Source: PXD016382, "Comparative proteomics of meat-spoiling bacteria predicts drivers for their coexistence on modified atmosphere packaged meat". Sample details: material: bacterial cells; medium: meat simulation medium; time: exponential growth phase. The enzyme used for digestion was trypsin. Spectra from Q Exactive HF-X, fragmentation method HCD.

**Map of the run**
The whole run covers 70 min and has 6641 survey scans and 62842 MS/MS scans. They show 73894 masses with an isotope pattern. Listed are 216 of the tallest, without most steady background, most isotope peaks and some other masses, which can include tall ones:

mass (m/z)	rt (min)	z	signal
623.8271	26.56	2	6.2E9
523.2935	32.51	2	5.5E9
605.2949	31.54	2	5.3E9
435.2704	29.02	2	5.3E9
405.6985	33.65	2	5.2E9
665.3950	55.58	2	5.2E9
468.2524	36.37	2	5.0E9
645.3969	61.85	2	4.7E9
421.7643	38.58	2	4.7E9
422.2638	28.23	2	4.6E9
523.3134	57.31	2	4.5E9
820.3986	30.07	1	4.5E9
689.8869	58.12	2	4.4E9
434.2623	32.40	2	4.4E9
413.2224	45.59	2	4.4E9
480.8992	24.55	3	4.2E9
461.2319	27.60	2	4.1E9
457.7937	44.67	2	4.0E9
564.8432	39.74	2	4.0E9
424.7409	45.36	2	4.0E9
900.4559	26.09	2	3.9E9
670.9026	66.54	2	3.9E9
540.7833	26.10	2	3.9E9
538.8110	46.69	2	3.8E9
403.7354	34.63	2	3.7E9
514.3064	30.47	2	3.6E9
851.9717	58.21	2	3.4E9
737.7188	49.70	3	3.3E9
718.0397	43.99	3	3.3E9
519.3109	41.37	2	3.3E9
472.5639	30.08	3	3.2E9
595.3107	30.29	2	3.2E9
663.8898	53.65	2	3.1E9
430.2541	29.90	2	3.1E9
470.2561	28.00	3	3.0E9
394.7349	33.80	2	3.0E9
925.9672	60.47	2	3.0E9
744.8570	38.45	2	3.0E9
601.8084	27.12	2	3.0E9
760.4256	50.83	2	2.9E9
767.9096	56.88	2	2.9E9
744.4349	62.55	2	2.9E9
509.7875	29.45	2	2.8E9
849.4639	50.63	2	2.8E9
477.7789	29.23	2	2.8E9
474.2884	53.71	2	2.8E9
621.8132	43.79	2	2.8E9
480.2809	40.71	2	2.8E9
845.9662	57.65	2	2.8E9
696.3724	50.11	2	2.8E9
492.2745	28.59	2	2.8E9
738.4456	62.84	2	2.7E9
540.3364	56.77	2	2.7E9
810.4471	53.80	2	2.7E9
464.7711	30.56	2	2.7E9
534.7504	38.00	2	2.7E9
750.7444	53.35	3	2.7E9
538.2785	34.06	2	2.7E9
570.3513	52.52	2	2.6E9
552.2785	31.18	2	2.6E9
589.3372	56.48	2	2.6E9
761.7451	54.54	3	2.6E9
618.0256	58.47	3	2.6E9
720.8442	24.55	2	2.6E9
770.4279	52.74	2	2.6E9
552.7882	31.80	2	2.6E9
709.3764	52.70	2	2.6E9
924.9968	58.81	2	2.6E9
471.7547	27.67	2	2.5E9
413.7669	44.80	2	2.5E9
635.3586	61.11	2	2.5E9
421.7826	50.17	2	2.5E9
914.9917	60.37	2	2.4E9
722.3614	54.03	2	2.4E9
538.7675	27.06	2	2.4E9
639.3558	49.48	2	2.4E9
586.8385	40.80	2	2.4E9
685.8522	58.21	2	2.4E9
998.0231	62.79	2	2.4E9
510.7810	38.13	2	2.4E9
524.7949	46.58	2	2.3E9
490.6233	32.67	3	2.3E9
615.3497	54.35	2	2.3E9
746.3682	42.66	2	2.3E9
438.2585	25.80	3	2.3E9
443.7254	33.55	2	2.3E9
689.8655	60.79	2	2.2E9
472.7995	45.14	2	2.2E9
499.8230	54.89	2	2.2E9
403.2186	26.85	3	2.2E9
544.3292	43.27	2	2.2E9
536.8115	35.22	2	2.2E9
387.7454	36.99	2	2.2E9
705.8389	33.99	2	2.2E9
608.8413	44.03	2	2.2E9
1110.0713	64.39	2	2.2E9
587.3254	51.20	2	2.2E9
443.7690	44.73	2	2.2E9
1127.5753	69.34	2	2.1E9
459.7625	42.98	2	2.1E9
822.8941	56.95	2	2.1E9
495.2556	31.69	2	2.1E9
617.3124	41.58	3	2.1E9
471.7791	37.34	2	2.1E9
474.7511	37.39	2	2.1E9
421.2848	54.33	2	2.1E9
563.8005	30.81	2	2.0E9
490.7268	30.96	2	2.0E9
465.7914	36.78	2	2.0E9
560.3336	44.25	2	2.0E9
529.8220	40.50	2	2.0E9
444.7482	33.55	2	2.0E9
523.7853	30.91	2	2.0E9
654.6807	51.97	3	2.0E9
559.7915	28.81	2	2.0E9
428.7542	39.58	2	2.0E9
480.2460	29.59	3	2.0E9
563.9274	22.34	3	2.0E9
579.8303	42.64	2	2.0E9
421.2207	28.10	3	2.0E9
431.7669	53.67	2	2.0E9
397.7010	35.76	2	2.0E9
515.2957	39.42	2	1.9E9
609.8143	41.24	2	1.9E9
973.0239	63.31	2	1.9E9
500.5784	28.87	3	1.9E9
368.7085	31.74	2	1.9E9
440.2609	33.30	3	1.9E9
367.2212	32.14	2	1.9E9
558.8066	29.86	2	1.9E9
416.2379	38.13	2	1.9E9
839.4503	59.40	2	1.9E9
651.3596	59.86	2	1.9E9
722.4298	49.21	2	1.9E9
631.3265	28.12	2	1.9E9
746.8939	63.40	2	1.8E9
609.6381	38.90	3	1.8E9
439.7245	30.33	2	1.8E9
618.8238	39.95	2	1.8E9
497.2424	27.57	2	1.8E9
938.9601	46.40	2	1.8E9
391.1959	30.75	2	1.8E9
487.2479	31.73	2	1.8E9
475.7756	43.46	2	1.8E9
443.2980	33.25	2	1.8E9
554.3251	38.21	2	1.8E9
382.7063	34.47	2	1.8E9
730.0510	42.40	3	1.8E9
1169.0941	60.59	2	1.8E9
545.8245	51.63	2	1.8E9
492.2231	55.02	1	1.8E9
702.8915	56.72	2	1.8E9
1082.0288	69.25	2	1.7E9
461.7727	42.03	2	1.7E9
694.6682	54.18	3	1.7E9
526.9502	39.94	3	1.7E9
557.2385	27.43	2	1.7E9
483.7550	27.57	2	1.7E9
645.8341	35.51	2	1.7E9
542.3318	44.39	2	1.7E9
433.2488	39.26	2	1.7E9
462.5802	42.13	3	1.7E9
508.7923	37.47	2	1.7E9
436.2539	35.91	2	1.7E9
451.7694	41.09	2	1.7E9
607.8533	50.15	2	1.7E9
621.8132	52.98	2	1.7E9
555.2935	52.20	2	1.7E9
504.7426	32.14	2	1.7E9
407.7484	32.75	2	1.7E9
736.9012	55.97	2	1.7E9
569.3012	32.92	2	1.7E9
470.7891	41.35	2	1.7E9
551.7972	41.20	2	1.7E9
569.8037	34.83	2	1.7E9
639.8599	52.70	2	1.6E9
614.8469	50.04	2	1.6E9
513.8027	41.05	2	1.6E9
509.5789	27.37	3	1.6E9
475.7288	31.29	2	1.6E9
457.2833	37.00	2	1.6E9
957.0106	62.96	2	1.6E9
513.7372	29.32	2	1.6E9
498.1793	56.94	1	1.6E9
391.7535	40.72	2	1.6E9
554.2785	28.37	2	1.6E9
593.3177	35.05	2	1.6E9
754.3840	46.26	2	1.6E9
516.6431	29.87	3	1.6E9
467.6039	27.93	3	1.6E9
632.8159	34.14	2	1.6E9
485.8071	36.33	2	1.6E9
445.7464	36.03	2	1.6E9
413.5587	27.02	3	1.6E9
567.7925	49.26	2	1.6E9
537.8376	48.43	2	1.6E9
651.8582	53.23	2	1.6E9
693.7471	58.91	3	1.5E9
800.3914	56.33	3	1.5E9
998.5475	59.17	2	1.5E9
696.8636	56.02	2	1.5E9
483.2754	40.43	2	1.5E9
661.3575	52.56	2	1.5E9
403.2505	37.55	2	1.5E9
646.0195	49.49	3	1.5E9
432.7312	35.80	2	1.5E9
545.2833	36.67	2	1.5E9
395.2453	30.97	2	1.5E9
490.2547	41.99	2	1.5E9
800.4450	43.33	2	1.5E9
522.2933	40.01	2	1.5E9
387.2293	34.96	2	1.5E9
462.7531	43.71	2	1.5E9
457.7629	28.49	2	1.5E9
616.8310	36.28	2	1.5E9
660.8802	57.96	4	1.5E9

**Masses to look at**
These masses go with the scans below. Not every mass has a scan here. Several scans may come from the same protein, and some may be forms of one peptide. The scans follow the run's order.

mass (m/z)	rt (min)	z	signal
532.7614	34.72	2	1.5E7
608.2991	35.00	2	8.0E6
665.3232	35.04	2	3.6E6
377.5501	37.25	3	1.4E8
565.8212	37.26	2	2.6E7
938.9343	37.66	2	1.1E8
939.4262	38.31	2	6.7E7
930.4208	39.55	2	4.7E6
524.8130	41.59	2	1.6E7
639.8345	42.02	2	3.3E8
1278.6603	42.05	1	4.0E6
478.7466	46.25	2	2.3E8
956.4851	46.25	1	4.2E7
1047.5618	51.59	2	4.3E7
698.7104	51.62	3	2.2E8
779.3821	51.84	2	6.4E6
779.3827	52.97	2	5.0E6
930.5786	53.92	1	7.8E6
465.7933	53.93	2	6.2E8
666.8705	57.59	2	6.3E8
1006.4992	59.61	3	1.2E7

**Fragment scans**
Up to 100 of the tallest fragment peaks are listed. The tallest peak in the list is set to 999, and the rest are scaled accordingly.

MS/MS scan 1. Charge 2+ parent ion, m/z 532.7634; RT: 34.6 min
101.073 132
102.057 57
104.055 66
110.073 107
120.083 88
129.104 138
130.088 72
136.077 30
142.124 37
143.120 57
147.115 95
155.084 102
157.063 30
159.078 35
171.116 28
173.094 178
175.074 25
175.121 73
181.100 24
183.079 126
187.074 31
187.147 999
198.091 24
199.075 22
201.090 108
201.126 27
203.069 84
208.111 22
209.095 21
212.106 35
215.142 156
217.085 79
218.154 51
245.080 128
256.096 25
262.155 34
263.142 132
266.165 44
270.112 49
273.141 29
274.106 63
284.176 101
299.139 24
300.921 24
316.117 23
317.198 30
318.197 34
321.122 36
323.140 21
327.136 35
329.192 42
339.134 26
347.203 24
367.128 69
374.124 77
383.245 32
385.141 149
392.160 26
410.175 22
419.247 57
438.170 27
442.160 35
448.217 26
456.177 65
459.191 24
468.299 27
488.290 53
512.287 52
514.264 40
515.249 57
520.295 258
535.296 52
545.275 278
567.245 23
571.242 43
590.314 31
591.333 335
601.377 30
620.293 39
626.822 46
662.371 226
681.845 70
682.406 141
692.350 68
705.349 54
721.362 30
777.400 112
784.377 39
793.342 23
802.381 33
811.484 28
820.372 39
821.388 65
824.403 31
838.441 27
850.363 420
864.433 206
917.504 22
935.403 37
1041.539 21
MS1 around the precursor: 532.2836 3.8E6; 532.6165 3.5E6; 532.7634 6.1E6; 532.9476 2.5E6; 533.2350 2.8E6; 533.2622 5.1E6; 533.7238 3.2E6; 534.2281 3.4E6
Fragment ions: y2 at 263.142, y3 at 419.247, y4 at 520.295, y5 at 591.333, y6 at 662.371, y7 at 777.400, y8 at 864.433, b2 at 201.090, b8 at 802.381, b2-H2O at 183.079, b3-H2O at 270.112, b4-H2O at 385.141, b5-H2O at 456.177, b8-H2O at 784.377, a1 at 102.057, a2 at 173.094, int ASD-H2O at 256.096, int ASD at 274.106, imm. F at 120.083
Top hit: EASDAATRPF
Chance of being right: 99%
Not ruled out: none

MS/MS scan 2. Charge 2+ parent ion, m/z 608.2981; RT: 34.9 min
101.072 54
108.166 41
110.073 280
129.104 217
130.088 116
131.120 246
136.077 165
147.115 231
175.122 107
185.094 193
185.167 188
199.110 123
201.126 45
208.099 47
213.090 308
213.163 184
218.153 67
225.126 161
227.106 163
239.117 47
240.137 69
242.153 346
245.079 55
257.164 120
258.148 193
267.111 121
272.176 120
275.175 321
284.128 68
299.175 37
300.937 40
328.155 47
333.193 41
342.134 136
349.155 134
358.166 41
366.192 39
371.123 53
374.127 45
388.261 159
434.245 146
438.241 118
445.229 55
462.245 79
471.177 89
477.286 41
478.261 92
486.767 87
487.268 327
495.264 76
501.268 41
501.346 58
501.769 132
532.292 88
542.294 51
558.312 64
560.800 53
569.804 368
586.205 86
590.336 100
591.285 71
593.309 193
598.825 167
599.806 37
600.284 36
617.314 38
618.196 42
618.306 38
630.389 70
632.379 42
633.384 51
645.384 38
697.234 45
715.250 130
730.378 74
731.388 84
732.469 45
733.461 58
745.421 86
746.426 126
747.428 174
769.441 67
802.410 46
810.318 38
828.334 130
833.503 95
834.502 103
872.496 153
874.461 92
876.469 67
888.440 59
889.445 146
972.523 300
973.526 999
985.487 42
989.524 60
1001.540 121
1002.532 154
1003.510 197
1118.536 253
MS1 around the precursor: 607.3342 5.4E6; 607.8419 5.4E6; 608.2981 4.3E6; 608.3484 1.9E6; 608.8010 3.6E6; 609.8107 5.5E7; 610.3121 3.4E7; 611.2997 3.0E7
Fragment ions: y1 at 147.115, y2 at 275.175, y3 at 388.261, y4 at 501.346, y5 at 630.389, y6 at 745.421, y7 at 874.461, y8 at 1003.510, y9 at 1118.536, b2 at 213.090, b3 at 342.134, b4 at 471.177, b5 at 586.205, b6 at 715.250, b7 at 828.334, y1-H2O at 129.104, y1-NH3 at 130.088, y2-H2O at 257.164, y2-NH3 at 258.148, y8-H2O at 985.487, b6-H2O at 697.234, b7-H2O at 810.318, a2 at 185.094, int DEI at 358.166, int DEE at 374.127, imm. Q at 101.072
Top hit: PDEEDEIIQK
Chance of being right: 99%
Not ruled out: none

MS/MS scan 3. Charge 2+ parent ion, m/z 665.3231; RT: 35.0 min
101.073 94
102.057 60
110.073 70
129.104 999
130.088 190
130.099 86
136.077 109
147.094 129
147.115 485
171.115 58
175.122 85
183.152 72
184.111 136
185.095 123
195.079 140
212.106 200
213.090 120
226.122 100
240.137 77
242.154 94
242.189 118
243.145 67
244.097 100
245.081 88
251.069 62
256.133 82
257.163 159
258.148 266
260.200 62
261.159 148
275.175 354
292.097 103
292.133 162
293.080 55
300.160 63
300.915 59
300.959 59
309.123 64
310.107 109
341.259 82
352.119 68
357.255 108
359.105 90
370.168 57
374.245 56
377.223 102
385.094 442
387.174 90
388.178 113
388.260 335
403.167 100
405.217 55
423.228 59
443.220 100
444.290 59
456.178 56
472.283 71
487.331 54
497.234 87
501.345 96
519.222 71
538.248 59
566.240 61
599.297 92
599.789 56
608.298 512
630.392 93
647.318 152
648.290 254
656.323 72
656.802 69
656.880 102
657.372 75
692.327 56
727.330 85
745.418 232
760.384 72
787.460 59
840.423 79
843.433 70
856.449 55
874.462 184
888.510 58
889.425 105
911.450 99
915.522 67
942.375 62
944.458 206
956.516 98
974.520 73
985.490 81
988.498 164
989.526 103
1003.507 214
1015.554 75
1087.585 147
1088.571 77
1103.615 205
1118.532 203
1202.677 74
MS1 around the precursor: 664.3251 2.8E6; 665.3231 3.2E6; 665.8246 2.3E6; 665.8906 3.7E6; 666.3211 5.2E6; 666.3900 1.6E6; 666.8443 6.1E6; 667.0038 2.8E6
Relative to scan 2, the neutral mass is about 114.05 Da heavier. Recurring here: scan 2's y2, y3, y4, y5, y6, y7, y8 and y9. Moved by the same mass: scan 2's b3 to 456.178 (b4 here), b7 to 942.375 (b8 here).
Fragment ions: y1 at 147.115, y2 at 275.175, y3 at 388.260, y4 at 501.345, y5 at 630.392, y6 at 745.418, y7 at 874.462, y8 at 1003.507, y9 at 1118.532, y10++ at 608.298, b2 at 212.106, b4 at 456.178, b8 at 942.375, y1-H2O at 129.104, y1-NH3 at 130.088, y2-H2O at 257.163, y2-NH3 at 258.148, y7-H2O at 856.449, y8-H2O at 985.490, y10-H2O++ at 599.297, y10-NH3++ at 599.789, b2-NH3 at 195.079, b3-H2O at 309.123, b3-NH3 at 310.107, a2 at 184.111, parent-NH3++ at 656.802, imm. Q at 101.073, imm. E at 102.057
Top hit: NPDEEDEIIQK
Chance of being right: 99%
Not ruled out: none

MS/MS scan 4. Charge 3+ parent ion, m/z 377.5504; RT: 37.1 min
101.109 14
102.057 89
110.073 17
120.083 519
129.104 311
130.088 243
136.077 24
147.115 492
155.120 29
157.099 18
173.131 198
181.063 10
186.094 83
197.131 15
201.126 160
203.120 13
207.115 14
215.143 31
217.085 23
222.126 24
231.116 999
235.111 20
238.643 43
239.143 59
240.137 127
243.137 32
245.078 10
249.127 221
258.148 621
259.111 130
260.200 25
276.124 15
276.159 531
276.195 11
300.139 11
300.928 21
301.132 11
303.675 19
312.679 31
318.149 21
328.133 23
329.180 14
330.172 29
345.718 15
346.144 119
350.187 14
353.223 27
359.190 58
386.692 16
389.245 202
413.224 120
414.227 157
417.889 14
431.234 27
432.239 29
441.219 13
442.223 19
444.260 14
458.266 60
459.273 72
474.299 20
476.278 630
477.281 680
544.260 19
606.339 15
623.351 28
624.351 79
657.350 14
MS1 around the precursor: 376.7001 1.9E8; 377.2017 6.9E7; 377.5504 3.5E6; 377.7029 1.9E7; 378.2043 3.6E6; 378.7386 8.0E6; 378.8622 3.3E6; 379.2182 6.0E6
Fragment ions: y1 at 147.115, y2 at 260.200, y4 at 474.299, y7++ at 444.260, b4 at 544.260, b5 at 657.350, b5++ at 329.180, b6++ at 386.692, y1-H2O at 129.104, y1-NH3 at 130.088, imm. K at 101.109, imm. H at 110.073, imm. Y at 136.077
Top hit: DKYHIDVLK
Chance of being right: 90%
Not ruled out: none

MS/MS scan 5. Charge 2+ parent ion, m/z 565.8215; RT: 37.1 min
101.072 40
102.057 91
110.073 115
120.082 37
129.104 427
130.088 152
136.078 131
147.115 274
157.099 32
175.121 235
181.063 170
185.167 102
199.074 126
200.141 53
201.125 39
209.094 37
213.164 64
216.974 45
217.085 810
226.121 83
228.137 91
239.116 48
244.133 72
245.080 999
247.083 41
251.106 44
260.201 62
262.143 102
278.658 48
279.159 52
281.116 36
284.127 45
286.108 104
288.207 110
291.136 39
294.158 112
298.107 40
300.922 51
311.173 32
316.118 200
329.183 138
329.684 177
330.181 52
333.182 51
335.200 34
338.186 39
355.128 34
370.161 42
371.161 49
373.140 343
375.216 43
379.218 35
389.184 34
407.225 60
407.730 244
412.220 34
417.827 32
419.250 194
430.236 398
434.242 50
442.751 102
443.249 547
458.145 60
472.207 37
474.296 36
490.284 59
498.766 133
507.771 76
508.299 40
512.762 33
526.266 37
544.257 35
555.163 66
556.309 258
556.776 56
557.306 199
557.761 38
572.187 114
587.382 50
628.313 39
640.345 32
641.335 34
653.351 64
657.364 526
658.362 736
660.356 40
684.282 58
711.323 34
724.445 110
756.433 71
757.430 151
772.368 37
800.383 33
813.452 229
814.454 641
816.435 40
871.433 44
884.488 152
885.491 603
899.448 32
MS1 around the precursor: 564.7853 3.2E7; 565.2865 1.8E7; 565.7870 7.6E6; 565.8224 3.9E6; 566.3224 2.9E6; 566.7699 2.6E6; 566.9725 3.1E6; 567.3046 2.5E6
The same neutral mass as scan 4, at another charge and at about the same time. Shared peaks include that scan's b4, y1, y2 and y4.
Fragment ions: y1 at 147.115, y2 at 260.201, y4 at 474.296, y5 at 587.382, y6 at 724.445, y8++ at 508.299, b2 at 244.133, b4 at 544.257, b6 at 772.368, b7 at 871.433, y1-H2O at 129.104, y1-NH3 at 130.088, b2-H2O at 226.121, b3-H2O at 389.184, parent-NH3++ at 557.306, imm. H at 110.073, imm. Y at 136.078
Top hit: DKYHIDVLK
Chance of being right: 90%
Not ruled out: none
Likely also present: DEAGVTHMLR (2+, m/z 564.79): y1 at 175.121, b2 at 245.080, y2 at 288.207, b3 at 316.118, b4 at 373.140, y3 at 419.250, b5 at 472.207, y4 at 556.309, y7 at 813.452, y8 at 884.488

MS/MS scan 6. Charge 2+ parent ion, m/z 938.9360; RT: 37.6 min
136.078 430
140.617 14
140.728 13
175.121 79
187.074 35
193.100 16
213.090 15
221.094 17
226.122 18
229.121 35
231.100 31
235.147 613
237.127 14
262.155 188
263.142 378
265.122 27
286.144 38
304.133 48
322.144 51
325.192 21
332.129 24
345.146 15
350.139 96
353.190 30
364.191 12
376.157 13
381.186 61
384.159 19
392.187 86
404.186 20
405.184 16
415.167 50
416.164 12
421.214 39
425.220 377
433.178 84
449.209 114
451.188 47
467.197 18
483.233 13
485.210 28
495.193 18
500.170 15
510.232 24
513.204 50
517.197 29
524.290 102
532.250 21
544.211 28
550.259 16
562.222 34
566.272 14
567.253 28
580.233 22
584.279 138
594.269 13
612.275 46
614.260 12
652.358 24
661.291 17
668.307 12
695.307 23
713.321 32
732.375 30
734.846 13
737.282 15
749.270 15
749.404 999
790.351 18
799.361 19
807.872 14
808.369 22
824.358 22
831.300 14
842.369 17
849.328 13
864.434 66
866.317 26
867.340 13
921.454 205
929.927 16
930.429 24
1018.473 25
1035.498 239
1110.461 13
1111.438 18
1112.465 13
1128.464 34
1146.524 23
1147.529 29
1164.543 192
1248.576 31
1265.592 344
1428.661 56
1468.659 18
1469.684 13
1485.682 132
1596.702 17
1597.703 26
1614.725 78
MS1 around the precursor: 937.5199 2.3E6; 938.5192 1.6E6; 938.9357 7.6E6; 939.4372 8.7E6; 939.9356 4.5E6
Fragment ions: y1 at 175.121, y2 at 262.155, y3 at 425.220, y4 at 524.290, y6 at 749.404, y7 at 864.434, y8 at 921.454, y9 at 1035.498, y10 at 1164.543, y11 at 1265.592, y12 at 1428.661, y13 at 1485.682, y14 at 1614.725, y14++ at 807.872, b2 at 263.142, b3 at 392.187, b4 at 449.209, b5 at 612.275, b6 at 713.321, b7 at 842.369, b10 at 1128.464, y6-NH3 at 732.375, y9-NH3 at 1018.473, y10-H2O at 1146.524, y11-NH3 at 1248.576, y13-NH3 at 1468.659, y14-H2O at 1596.702, b5-H2O at 594.269, b6-H2O at 695.307, b7-H2O at 824.358, b10-H2O at 1110.461, b10-NH3 at 1111.438, b14-H2O at 1597.703, a2 at 235.147, a3 at 364.191, a4 at 421.214, a5 at 584.279, parent-H2O++ at 929.927, parent-NH3++ at 930.429, int EG at 187.074, int GY-CO at 193.100, int DP at 213.090, int GY at 221.094, int PQ at 226.122, int VE at 229.121, int TE at 231.100, int YT-CO at 237.127, int YT at 265.122, int VEG at 286.144, int GYT-H2O at 304.133, int GYT at 322.144, int PQV at 325.192, int EGY-H2O at 332.129, int TEN at 345.146, int EGY at 350.139, int NGDP at 384.159, int EGYT at 451.188, imm. Y at 136.078, y14++ isotope at 808.369, y10-H2O isotope at 1147.529
Top hit: YVEGYTENGDPQVYSR
Chance of being right: 99%
Not ruled out: none

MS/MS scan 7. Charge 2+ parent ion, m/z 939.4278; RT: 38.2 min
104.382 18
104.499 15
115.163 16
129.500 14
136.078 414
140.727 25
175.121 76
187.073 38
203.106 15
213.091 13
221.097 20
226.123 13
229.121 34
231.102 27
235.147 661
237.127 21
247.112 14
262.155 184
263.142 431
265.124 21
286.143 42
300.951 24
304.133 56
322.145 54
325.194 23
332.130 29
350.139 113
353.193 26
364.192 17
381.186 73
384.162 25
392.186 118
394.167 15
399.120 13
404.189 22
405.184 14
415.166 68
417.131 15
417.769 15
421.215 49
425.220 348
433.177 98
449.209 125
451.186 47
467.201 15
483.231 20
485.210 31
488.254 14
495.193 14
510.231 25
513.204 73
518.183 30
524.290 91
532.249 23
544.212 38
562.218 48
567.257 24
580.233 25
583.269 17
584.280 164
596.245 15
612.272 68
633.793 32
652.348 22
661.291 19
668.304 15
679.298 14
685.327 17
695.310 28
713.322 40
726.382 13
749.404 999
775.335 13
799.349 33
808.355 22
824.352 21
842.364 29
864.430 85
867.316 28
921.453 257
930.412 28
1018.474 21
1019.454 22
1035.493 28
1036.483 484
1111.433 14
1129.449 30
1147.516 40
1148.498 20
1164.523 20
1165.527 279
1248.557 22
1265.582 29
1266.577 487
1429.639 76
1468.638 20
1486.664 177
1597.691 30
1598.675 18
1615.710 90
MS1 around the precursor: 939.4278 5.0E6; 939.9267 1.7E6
Against scan 6, this peptide measures about 0.98 Da heavier. Shared peaks include that scan's b7, y1, y2, y3, y4, y6, y7 and y8. Moved by the same mass: scan 6's b10 to 1129.449, y9 to 1036.483, y10 to 1165.527, y11 to 1266.577, y12 to 1429.639.
Fragment ions: y1 at 175.121, y2 at 262.155, y3 at 425.220, y4 at 524.290, y5 at 652.348, y6 at 749.404, y7 at 864.430, y8 at 921.453, y9 at 1036.483, y10 at 1165.527, y10++ at 583.269, y11 at 1266.577, y11++ at 633.793, y12 at 1429.639, y13 at 1486.664, y14 at 1615.710, y14++ at 808.355, b2 at 263.142, b3 at 392.186, b4 at 449.209, b5 at 612.272, b6 at 713.322, b7 at 842.364, b10 at 1129.449, y9-H2O at 1018.474, y9-NH3 at 1019.454, y9-NH3++ at 510.231, y10-H2O at 1147.516, y10-NH3 at 1148.498, y11-H2O at 1248.557, y14-H2O at 1597.691, y14-H2O++ at 799.349, b6-H2O at 695.310, b7-H2O at 824.352, b10-H2O at 1111.433, b14-H2O at 1598.675, a2 at 235.147, a3 at 364.192, a4 at 421.215, a5 at 584.280, a6 at 685.327, parent-H2O++ at 930.412, int EG at 187.073, int TE-CO at 203.106, int DP at 213.091, int GY at 221.097, int PQ at 226.123, int VE at 229.121, int TE at 231.102, int YT-CO at 237.127, int YT-H2O at 247.112, int YT at 265.124, int VEG at 286.143, int GYT-H2O at 304.133, int GYT at 322.145, int PQV at 325.194, int EGY-H2O at 332.130, int EGY at 350.139, int YTE at 394.167, int EN(deam)GD at 417.131, int EGYT at 451.186, int PQVY at 488.254, imm. Y at 136.078
Top hit: YVEGYTEN(deam)GDPQVYSR
Chance of being right: 99%
Not ruled out: none

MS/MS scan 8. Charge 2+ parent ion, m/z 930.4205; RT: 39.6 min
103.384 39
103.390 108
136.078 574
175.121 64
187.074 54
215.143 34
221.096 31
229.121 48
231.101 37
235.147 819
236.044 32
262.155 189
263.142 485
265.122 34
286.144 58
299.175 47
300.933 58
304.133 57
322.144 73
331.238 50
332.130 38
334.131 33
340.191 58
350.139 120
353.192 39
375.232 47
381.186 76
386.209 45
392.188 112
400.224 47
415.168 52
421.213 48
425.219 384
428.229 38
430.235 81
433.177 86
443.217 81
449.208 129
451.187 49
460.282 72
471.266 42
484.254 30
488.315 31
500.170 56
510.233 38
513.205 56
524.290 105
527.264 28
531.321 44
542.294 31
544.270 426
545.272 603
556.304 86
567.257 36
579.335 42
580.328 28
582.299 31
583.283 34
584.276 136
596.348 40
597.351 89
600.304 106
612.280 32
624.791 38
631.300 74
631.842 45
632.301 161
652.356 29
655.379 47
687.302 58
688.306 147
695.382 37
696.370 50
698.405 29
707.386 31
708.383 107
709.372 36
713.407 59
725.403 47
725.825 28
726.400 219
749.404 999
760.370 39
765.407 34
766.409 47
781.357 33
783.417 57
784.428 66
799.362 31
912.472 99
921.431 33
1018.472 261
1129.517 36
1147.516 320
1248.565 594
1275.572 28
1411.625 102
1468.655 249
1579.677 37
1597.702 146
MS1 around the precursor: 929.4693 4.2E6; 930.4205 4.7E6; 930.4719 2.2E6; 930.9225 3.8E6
Relative to scan 6, this peptide measures about 17.03 Da lighter. Shared peaks include scan 6's b3, b4, b5, y1, y2, y3, y4 and y6. Shifted by that mass: that scan's y9 to 1018.472, y10 to 1147.516, y11 to 1248.565, y12 to 1411.625, y13 to 1468.655.
Fragment ions: y1 at 175.121, y2 at 262.155, y3 at 425.219, y4 at 524.290, y5 at 652.356, y6 at 749.404, y9 at 1018.472, y10 at 1147.516, y11 at 1248.565, y11++ at 624.791, y12 at 1411.625, y13 at 1468.655, y14 at 1597.702, b2 at 263.142, b3 at 392.188, b4 at 449.208, b5 at 612.280, y13-H2O++ at 725.825, y14-H2O at 1579.677, a2 at 235.147, a4 at 421.213, a5 at 584.276, int EG at 187.074, int GY at 221.096, int VE at 229.121, int TE at 231.101, int YT at 265.122, int VEG at 286.144, int GYT-H2O at 304.133, int GYT at 322.144, int EGY-H2O at 332.130, int EGY at 350.139, int EGYT at 451.187, imm. Y at 136.078
Top hit: YVEGYTEN(-nh3)GDPQVYSR
Chance of being right: 70%
Not ruled out: none

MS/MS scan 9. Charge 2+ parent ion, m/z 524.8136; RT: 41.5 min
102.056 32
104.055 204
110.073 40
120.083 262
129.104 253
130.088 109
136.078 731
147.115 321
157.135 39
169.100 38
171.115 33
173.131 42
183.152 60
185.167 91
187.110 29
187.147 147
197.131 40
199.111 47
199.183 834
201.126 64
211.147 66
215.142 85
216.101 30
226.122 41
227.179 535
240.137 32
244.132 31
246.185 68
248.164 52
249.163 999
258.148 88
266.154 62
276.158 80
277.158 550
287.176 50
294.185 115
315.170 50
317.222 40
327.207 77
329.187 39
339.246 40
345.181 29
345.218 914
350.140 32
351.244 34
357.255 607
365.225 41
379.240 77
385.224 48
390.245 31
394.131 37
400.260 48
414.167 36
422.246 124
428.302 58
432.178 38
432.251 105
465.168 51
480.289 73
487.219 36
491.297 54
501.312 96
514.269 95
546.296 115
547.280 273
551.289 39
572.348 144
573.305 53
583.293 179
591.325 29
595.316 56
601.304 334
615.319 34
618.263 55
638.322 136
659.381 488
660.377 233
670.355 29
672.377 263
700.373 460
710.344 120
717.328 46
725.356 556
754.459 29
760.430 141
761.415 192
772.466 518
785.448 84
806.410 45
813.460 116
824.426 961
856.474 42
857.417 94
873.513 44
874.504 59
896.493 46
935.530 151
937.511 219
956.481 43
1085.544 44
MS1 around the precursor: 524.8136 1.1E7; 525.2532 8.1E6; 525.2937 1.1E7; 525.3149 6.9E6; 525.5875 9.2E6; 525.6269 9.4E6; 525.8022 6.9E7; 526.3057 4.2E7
Fragment ions: y1 at 147.115, y2 at 248.164, y3 at 345.218, y5 at 501.312, y6 at 572.348, y7 at 659.381, y8 at 772.466, y9 at 935.530, b2 at 277.158, b3 at 390.245, y1-H2O at 129.104, y1-NH3 at 130.088, y3-H2O at 327.207, y8-H2O at 754.459, a2 at 249.163, int SAG at 216.101, int SAGV at 315.170, int LSAG at 329.187, imm. Y at 136.078
Top hit: IYLSAGVPTK
Chance of being right: 99%
Not ruled out: none

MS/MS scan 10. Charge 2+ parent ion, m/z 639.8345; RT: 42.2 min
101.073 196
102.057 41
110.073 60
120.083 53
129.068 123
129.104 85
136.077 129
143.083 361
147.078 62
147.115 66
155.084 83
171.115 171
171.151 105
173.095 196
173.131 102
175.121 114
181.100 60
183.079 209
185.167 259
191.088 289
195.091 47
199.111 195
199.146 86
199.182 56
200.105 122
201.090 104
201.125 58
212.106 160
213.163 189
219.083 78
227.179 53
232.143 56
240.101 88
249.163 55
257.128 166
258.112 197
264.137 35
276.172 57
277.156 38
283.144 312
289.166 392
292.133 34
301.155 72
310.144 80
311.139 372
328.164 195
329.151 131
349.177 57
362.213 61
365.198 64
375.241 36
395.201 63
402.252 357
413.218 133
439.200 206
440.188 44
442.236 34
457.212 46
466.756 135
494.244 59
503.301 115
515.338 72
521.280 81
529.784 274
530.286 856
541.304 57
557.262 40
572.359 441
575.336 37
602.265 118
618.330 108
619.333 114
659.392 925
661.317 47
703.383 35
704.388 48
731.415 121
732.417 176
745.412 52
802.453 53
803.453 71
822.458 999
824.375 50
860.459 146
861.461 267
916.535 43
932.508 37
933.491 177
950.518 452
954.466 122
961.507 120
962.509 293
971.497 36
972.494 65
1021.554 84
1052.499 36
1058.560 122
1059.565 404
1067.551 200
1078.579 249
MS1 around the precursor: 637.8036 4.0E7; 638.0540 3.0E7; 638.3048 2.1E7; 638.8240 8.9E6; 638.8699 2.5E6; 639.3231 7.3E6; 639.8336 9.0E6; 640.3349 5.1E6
Fragment ions: y1 at 175.121, y2 at 232.143, y3 at 289.166, y4 at 402.252, y5 at 515.338, y6 at 572.359, y7 at 659.392, y8 at 822.458, y9 at 950.518, y10 at 1021.554, y11 at 1078.579, b2 at 201.090, b3 at 258.112, b4 at 329.151, b5 at 457.212, y9-H2O at 932.508, y9-NH3 at 933.491, y9-H2O++ at 466.756, b2-H2O at 183.079, b3-H2O at 240.101, b4-H2O at 311.139, b5-H2O at 439.200, b5-NH3 at 440.188, b6-H2O at 602.265, b10-H2O at 972.494, a1 at 102.057, a2 at 173.095, a4 at 301.155, int AG at 129.068, int GI at 171.115, int IL-CO at 199.182, int AQ at 200.105, int IL at 227.179, int GAQ at 257.128, int QY-CO at 264.137, int QY at 292.133, int AGAQ at 328.164, imm. Q at 101.073, imm. Y at 136.077
Top hit: EAGAQYSGILGGR
Chance of being right: 99%
Not ruled out: none

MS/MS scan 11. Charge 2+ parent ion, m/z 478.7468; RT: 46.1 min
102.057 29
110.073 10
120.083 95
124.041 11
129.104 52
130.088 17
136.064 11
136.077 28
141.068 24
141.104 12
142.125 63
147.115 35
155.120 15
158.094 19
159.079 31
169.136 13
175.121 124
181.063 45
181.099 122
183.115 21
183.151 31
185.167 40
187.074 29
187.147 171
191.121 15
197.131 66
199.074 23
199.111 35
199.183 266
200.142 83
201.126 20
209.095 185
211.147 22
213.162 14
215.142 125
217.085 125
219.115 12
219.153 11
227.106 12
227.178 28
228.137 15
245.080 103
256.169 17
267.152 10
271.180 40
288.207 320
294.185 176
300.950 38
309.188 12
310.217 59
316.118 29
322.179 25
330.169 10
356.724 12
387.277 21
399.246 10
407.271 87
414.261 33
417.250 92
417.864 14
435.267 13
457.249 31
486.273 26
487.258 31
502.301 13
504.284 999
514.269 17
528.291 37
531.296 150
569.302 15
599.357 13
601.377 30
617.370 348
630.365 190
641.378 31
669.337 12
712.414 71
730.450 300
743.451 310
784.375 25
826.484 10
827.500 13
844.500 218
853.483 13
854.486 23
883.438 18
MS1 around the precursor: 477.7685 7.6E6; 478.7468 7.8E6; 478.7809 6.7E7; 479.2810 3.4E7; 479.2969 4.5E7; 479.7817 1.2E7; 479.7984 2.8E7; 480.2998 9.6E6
Fragment ions: y1 at 147.115, y2 at 294.185, y3 at 457.249, y4 at 528.291, y5 at 641.378, y6 at 712.414, b2 at 245.080, b3 at 316.118, y1-H2O at 129.104, y1-NH3 at 130.088, a2 at 217.085, imm. E at 102.057, imm. F at 120.083, imm. Y at 136.077
Top hit: DEALAYFK
Chance of being right: 90%
Not ruled out: none

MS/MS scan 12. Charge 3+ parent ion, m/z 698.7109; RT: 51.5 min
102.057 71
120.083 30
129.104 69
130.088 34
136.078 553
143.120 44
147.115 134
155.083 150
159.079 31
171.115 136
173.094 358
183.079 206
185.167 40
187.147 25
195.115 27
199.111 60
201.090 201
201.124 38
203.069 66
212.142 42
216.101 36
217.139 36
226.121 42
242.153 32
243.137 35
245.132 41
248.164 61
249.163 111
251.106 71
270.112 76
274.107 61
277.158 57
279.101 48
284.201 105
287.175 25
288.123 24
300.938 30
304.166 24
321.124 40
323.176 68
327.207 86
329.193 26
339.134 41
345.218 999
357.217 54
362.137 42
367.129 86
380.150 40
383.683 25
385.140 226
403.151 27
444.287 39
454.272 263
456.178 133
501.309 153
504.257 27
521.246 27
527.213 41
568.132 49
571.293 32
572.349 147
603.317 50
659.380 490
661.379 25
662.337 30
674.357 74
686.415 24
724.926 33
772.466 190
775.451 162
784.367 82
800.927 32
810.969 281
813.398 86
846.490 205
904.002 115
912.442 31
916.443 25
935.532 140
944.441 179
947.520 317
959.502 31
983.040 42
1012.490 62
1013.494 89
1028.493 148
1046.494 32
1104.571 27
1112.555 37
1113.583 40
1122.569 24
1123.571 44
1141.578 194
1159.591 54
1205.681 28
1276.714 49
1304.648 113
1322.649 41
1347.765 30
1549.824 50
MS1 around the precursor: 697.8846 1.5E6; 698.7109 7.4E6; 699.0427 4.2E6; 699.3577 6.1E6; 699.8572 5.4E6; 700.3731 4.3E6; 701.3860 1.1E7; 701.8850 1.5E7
Compared with scan 9, this peptide measures about 1045.50 Da heavier. Recurring here: that scan's y1, y2, y3, y5, y6, y7, y8 and y9. Moved by the same mass: scan 9's b2 to 1322.649 (b12 here).
Fragment ions: y1 at 147.115, y2 at 248.164, y3 at 345.218, y4 at 444.287, y5 at 501.309, y6 at 572.349, y7 at 659.380, y8 at 772.466, y9 at 935.532, y13++ at 724.926, y14++ at 775.451, y15++ at 810.969, y16++ at 846.490, y17++ at 904.002, y18++ at 947.520, y19++ at 983.040, b2 at 201.090, b3 at 288.123, b4 at 403.151, b10 at 1046.494, b11 at 1159.591, b12 at 1322.649, y1-H2O at 129.104, y1-NH3 at 130.088, y3-H2O at 327.207, y5-H2O++ at 242.153, b2-H2O at 183.079, b3-H2O at 270.112, b4-H2O at 385.140, b5-H2O at 456.178, b6-H2O at 527.213, b8-H2O at 784.367, b10-H2O at 1028.493, b11-H2O at 1141.578, b11-H2O++ at 571.293, b12-H2O at 1304.648, a1 at 102.057, a2 at 173.094, int AS at 159.079, int PT-CO at 171.115, int PT at 199.111, int SD at 203.069, int SAG at 216.101, int PF at 245.132, int IY-CO at 249.163, int ASD at 274.107, int IY at 277.158, imm. F at 120.083, imm. Y at 136.078
Top hit: EASDAATRPFIYLSAGVPTK
Chance of being right: 99%
Not ruled out: none

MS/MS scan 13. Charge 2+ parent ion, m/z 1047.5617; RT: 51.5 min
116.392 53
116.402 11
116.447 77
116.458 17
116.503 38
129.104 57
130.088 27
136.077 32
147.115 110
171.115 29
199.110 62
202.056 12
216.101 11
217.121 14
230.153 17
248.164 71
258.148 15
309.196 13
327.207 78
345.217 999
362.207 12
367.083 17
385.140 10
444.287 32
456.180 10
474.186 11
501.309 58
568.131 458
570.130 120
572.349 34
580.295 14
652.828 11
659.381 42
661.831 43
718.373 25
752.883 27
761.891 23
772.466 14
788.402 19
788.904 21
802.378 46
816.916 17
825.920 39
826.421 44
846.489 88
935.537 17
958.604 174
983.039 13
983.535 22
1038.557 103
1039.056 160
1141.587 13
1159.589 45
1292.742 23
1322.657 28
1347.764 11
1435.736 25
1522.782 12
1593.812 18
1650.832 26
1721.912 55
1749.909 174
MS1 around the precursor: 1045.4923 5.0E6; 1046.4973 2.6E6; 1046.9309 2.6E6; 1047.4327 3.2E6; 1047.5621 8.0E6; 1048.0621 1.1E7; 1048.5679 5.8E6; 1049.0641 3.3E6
The same neutral mass as scan 12, in a different charge state and at about the same time. The peaks in common include scan 12's y4, y5, y6, y7, y8, y9, y16++ and y19++.
Fragment ions: y1 at 147.115, y2 at 248.164, y3 at 345.217, y4 at 444.287, y5 at 501.309, y6 at 572.349, y7 at 659.381, y8 at 772.466, y9 at 935.537, y12 at 1292.742, y16++ at 846.489, y19++ at 983.039, b5 at 474.186, b8 at 802.378, b11 at 1159.589, b11++ at 580.295, b12 at 1322.657, b12++ at 661.831, b13 at 1435.736, b13++ at 718.373, b14 at 1522.782, b14++ at 761.891, b15 at 1593.812, b16 at 1650.832, b16++ at 825.920, b17 at 1749.909, y1-H2O at 129.104, y1-NH3 at 130.088, y2-H2O at 230.153, y3-H2O at 327.207, b4-H2O at 385.140, b5-H2O at 456.180, b11-H2O at 1141.587, b12-H2O++ at 652.828, b14-H2O++ at 752.883, b15-H2O++ at 788.402, b16-H2O++ at 816.916, a17 at 1721.912, parent-H2O++ at 1038.557, parent-NH3++ at 1039.056, int PT-CO at 171.115, int PT at 199.110, int SAG at 216.101, imm. Y at 136.077, b15-H2O++ isotope at 788.904, b16++ isotope at 826.421, y19++ isotope at 983.535
Top hit: EASDAATRPFIYLSAGVPTK
Chance of being right: 99%
Not ruled out: none

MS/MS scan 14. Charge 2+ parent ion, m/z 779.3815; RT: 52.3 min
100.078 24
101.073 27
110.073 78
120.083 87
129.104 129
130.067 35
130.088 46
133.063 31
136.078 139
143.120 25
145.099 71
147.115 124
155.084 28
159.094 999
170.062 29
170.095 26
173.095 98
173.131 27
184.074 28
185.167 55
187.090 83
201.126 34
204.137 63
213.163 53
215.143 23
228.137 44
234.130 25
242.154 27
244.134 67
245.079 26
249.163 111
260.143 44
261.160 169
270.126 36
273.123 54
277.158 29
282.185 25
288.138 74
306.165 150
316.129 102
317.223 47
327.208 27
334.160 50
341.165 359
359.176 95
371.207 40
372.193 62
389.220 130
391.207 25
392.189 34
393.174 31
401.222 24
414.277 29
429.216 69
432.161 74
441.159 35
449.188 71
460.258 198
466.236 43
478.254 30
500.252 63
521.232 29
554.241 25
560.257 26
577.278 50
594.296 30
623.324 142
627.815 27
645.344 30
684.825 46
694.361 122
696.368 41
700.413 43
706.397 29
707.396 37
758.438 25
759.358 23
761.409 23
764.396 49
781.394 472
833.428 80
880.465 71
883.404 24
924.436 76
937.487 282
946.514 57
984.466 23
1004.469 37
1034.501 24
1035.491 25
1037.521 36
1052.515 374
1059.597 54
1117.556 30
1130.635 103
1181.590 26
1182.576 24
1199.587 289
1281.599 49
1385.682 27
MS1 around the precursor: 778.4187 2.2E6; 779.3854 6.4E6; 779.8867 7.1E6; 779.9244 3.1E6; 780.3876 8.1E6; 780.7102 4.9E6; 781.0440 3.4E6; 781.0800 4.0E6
Fragment ions: y1 at 147.115, y2 at 204.137, y3 at 261.160, y4 at 389.220, y5 at 460.258, y6 at 623.324, y7 at 694.361, y8 at 781.394, y9 at 880.465, y10 at 937.487, y11 at 1052.515, y12 at 1199.587, b2 at 173.095, b3 at 359.176, y1-H2O at 129.104, y1-NH3 at 130.088, y3-NH3 at 244.134, y4-H2O at 371.207, y4-NH3 at 372.193, y11-H2O at 1034.501, y11-NH3 at 1035.491, y13-NH3++ at 684.825, b2-H2O at 155.084, b3-H2O at 341.165, b7-H2O at 759.358, a2 at 145.099, int TW-CO at 260.143, int TW-H2O at 270.126, int TW at 288.138, int WF-CO at 306.165, int WF at 334.160, int WFD at 449.188, imm. Q at 101.073, imm. F at 120.083, imm. Y at 136.078, imm. W at 159.094
Top hit: ATWFDGVSAYAQGGK
Chance of being right: 99%
Not ruled out: none

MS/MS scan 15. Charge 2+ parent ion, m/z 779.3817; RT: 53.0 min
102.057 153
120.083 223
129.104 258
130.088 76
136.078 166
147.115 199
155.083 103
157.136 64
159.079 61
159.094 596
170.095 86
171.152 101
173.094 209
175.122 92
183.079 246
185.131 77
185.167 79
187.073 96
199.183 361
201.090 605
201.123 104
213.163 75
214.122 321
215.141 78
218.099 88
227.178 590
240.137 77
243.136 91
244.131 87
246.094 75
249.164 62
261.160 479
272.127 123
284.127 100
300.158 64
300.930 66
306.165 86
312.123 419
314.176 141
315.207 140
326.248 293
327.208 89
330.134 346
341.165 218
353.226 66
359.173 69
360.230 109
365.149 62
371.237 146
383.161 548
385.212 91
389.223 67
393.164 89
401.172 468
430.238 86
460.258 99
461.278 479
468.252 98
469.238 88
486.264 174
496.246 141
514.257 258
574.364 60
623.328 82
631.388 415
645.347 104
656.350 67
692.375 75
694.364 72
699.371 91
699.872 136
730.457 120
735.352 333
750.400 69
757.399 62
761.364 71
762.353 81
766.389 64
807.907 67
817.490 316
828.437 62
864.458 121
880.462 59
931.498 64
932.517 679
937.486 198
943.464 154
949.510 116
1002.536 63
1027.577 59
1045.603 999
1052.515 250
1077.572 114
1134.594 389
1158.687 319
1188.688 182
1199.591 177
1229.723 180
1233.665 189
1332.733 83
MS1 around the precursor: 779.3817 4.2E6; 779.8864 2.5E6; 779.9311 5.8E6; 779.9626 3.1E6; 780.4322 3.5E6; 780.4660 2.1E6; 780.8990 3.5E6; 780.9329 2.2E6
The same precursor as scan 14. Recurring here: that scan's y4, y5, y6, y7, y9, y10, y11 and y12.
Fragment ions: y1 at 147.115, y3 at 261.160, y4 at 389.223, y5 at 460.258, y6 at 623.328, y7 at 694.364, y9 at 880.462, y10 at 937.486, y11 at 1052.515, y12 at 1199.591, b2 at 173.094, b3 at 359.173, y1-H2O at 129.104, y1-NH3 at 130.088, y3-NH3 at 244.131, y14-NH3++ at 735.352, b2-H2O at 155.083, b3-H2O at 341.165, int DGV at 272.127, imm. F at 120.083, imm. Y at 136.078, imm. W at 159.094
Top hit: ATWFDGVSAYAQGGK
Chance of being right: 99%
Not ruled out: none
Likely also present: EAEAILDSVGITVNK (2+, m/z 779.93): b2 at 201.090, b3 at 330.134, y3 at 360.230, b4 at 401.172, y4 at 461.278, b5 at 514.257, y5 at 574.364, y6 at 631.388, y7 at 730.457, y8 at 817.490, y9 at 932.517, y10 at 1045.603, y11 at 1158.687, y12 at 1229.723

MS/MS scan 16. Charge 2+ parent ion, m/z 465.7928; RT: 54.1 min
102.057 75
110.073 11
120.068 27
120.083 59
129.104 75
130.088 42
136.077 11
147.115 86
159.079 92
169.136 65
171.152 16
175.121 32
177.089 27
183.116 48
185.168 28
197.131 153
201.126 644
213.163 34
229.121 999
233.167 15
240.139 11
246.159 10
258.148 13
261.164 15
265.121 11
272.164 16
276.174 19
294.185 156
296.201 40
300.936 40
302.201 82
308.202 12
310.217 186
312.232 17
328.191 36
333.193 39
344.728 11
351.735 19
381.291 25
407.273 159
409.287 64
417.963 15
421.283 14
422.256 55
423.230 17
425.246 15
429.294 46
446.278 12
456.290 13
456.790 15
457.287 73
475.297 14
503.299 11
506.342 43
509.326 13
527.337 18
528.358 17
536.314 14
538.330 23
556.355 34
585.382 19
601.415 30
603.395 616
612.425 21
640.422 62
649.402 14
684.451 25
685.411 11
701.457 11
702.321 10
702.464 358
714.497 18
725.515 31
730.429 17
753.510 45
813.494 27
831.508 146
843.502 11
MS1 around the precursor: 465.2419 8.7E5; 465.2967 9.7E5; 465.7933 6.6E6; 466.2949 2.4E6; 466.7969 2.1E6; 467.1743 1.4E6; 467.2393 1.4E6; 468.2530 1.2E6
Fragment ions: y1 at 147.115, y2 at 294.185, y3 at 407.273, y4 at 506.342, y5 at 603.395, y5++ at 302.201, y6 at 702.464, y6++ at 351.735, y7 at 831.508, b2 at 229.121, b3 at 328.191, b4 at 425.246, y1-H2O at 129.104, y1-NH3 at 130.088, y2-H2O at 276.174, y7-H2O at 813.494, a2 at 201.126, parent-H2O++ at 456.790, int VP-CO at 169.136, int VL-CO at 185.168, int VP at 197.131, int VL at 213.163, int LF-CO at 233.167, int LF at 261.164, int VPV at 296.201, int PVL at 310.217, int VPVL at 409.287, int PVLF at 457.287, imm. E at 102.057, imm. F at 120.083
Top hit: VEVPVLFK
Chance of being right: 99%
Not ruled out: none

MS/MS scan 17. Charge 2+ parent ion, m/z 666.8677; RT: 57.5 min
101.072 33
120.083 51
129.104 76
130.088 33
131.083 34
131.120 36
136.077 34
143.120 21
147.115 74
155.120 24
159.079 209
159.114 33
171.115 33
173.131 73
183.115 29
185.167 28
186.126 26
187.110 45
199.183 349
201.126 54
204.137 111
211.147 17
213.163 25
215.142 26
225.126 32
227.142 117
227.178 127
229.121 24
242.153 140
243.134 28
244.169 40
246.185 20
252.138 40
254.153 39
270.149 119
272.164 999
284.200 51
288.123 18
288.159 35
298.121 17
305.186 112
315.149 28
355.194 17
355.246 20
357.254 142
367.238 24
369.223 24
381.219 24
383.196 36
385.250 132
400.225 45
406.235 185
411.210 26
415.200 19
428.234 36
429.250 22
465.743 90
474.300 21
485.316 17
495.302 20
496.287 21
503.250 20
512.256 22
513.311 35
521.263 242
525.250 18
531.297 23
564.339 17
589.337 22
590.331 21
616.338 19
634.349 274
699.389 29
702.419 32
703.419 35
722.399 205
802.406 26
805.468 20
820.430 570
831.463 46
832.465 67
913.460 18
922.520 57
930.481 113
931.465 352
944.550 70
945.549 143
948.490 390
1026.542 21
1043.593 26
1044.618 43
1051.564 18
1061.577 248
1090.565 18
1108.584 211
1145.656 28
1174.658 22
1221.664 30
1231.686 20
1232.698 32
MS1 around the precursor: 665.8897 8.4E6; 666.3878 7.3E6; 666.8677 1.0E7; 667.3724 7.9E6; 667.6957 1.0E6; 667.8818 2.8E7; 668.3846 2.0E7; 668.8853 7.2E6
Fragment ions: y1 at 147.115, y2 at 204.137, y3 at 305.186, y4 at 406.235, y5 at 521.263, y6 at 634.349, y7 at 820.430, y8 at 948.490, y9 at 1061.577, y9++ at 531.297, y10 at 1174.658, y11 at 1231.686, b2 at 159.079, b3 at 272.164, b4 at 385.250, b5 at 513.311, b6 at 699.389, y1-H2O at 129.104, y1-NH3 at 130.088, y2-H2O at 186.126, y2-NH3 at 187.110, y3-NH3 at 288.159, y5-H2O at 503.250, y8-H2O at 930.481, y8-NH3 at 931.465, y8-H2O++ at 465.743, b3-H2O at 254.153, b4-H2O at 367.238, b5-H2O at 495.302, b5-NH3 at 496.287, a2 at 131.083, a3 at 244.169, a4 at 357.254, a5 at 485.316, int GL-CO at 143.120, int GL at 171.115, int LI-CO at 199.183, int LD-CO at 201.126, int LI at 227.178, int LD at 229.121, int IQ at 242.153, int GLI at 284.200, int QW at 315.149, int WLD at 415.200, int IQW at 428.234, imm. Q at 101.072
Top hit: TGLIQWLDTTGK
Chance of being right: 99%
Not ruled out: none

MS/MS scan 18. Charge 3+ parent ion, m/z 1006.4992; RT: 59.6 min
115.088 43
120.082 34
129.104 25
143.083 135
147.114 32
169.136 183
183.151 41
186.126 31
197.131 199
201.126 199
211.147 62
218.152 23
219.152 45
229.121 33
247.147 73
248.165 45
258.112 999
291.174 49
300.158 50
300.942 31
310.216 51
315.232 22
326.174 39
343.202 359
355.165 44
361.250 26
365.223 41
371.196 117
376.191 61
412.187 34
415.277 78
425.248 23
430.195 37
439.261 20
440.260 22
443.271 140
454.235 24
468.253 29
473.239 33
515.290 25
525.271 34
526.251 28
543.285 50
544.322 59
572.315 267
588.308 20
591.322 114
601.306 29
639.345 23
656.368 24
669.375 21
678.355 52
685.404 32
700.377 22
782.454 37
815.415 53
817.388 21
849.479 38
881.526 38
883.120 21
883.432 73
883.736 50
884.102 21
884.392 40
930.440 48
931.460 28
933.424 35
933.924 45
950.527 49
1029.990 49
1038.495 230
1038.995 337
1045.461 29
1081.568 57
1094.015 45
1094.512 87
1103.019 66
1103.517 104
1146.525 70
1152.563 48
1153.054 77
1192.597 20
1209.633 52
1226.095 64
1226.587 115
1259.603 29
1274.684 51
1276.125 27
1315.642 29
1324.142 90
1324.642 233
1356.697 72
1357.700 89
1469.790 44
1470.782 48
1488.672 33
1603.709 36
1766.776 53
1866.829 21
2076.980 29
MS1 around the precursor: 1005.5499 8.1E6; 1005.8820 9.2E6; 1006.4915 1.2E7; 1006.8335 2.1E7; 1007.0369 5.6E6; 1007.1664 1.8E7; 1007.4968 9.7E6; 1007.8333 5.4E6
Fragment ions: y1 at 147.114, y2 at 218.152, y3 at 365.223, y5 at 591.322, y6 at 678.355, y7 at 815.415, y8 at 930.440, y9 at 1045.461, y10 at 1146.525, y11 at 1259.603, y13 at 1488.672, y14 at 1603.709, y15 at 1766.776, y16++ at 933.424, y18++ at 1038.495, y19++ at 1103.019, y20++ at 1152.563, y21++ at 1226.095, y23++ at 1324.142, b2 at 143.083, b3 at 258.112, b4 at 371.196, b5 at 468.253, y1-H2O at 129.104, y2-NH3 at 201.126, y18-NH3++ at 1029.990, y19-H2O++ at 1094.015, y19-NH3++ at 1094.512, y23-NH3++ at 1315.642, a2 at 115.088, a4 at 343.202, int ADI at 300.158, int IPV at 310.216, int DIP at 326.174, int FVE at 376.191, int VEPI at 439.261, int PVFV at 443.271, int PVFVE at 572.315, int PIVYD at 588.308, imm. F at 120.082, y16++ isotope at 933.924, y18++ isotope at 1038.995, y19++ isotope at 1103.517, y21++ isotope at 1226.587, y23++ isotope at 1324.642
Top hit: AADIPVFVEPIVYDNDITDDHSPEFAK
Chance of being right: 99%
Not ruled out: none

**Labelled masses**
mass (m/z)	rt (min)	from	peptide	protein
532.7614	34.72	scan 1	EASDAATRPF	lacD
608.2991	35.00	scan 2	PDEEDEIIQK	lacD
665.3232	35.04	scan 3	NPDEEDEIIQK	lacD
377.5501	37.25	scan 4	DKYHIDVLK	lacD
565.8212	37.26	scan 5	DKYHIDVLK	lacD
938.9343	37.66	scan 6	YVEGYTENGDPQVYSR	lacD
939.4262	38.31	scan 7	YVEGYTEN(deam)GDPQVYSR	lacD
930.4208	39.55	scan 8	YVEGYTEN(-nh3)GDPQVYSR (uncertain)	lacD, if the peptide is right
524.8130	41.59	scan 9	IYLSAGVPTK	lacD
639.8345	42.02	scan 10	EAGAQYSGILGGR	lacD
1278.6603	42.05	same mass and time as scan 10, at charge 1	EAGAQYSGILGGR	lacD
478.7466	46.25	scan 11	DEALAYFK	lacD
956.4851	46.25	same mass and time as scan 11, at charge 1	DEALAYFK	lacD
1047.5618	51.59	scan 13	EASDAATRPFIYLSAGVPTK	lacD
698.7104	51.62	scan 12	EASDAATRPFIYLSAGVPTK	lacD
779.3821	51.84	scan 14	ATWFDGVSAYAQGGK	lacD
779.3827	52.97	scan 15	ATWFDGVSAYAQGGK	lacD
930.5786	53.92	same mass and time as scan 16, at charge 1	VEVPVLFK	lacD
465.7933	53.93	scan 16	VEVPVLFK	lacD
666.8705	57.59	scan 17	TGLIQWLDTTGK	lacD
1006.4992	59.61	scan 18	AADIPVFVEPIVYDNDITDDHSPEFAK	lacD

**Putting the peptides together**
- Scans 1, 2, 3, 4, 5, 6, 7, 9, 10, 11, 12, 13, 14, 15, 16, 17 and 18: 13 peptides of Tagatose 1,6-diphosphate aldolase (lacD, A0AAW9JLI2). These scans cover residues 135-145, 159-185, 201-261 and 272-311 of its 347 residues. Scan 8 may belong here too.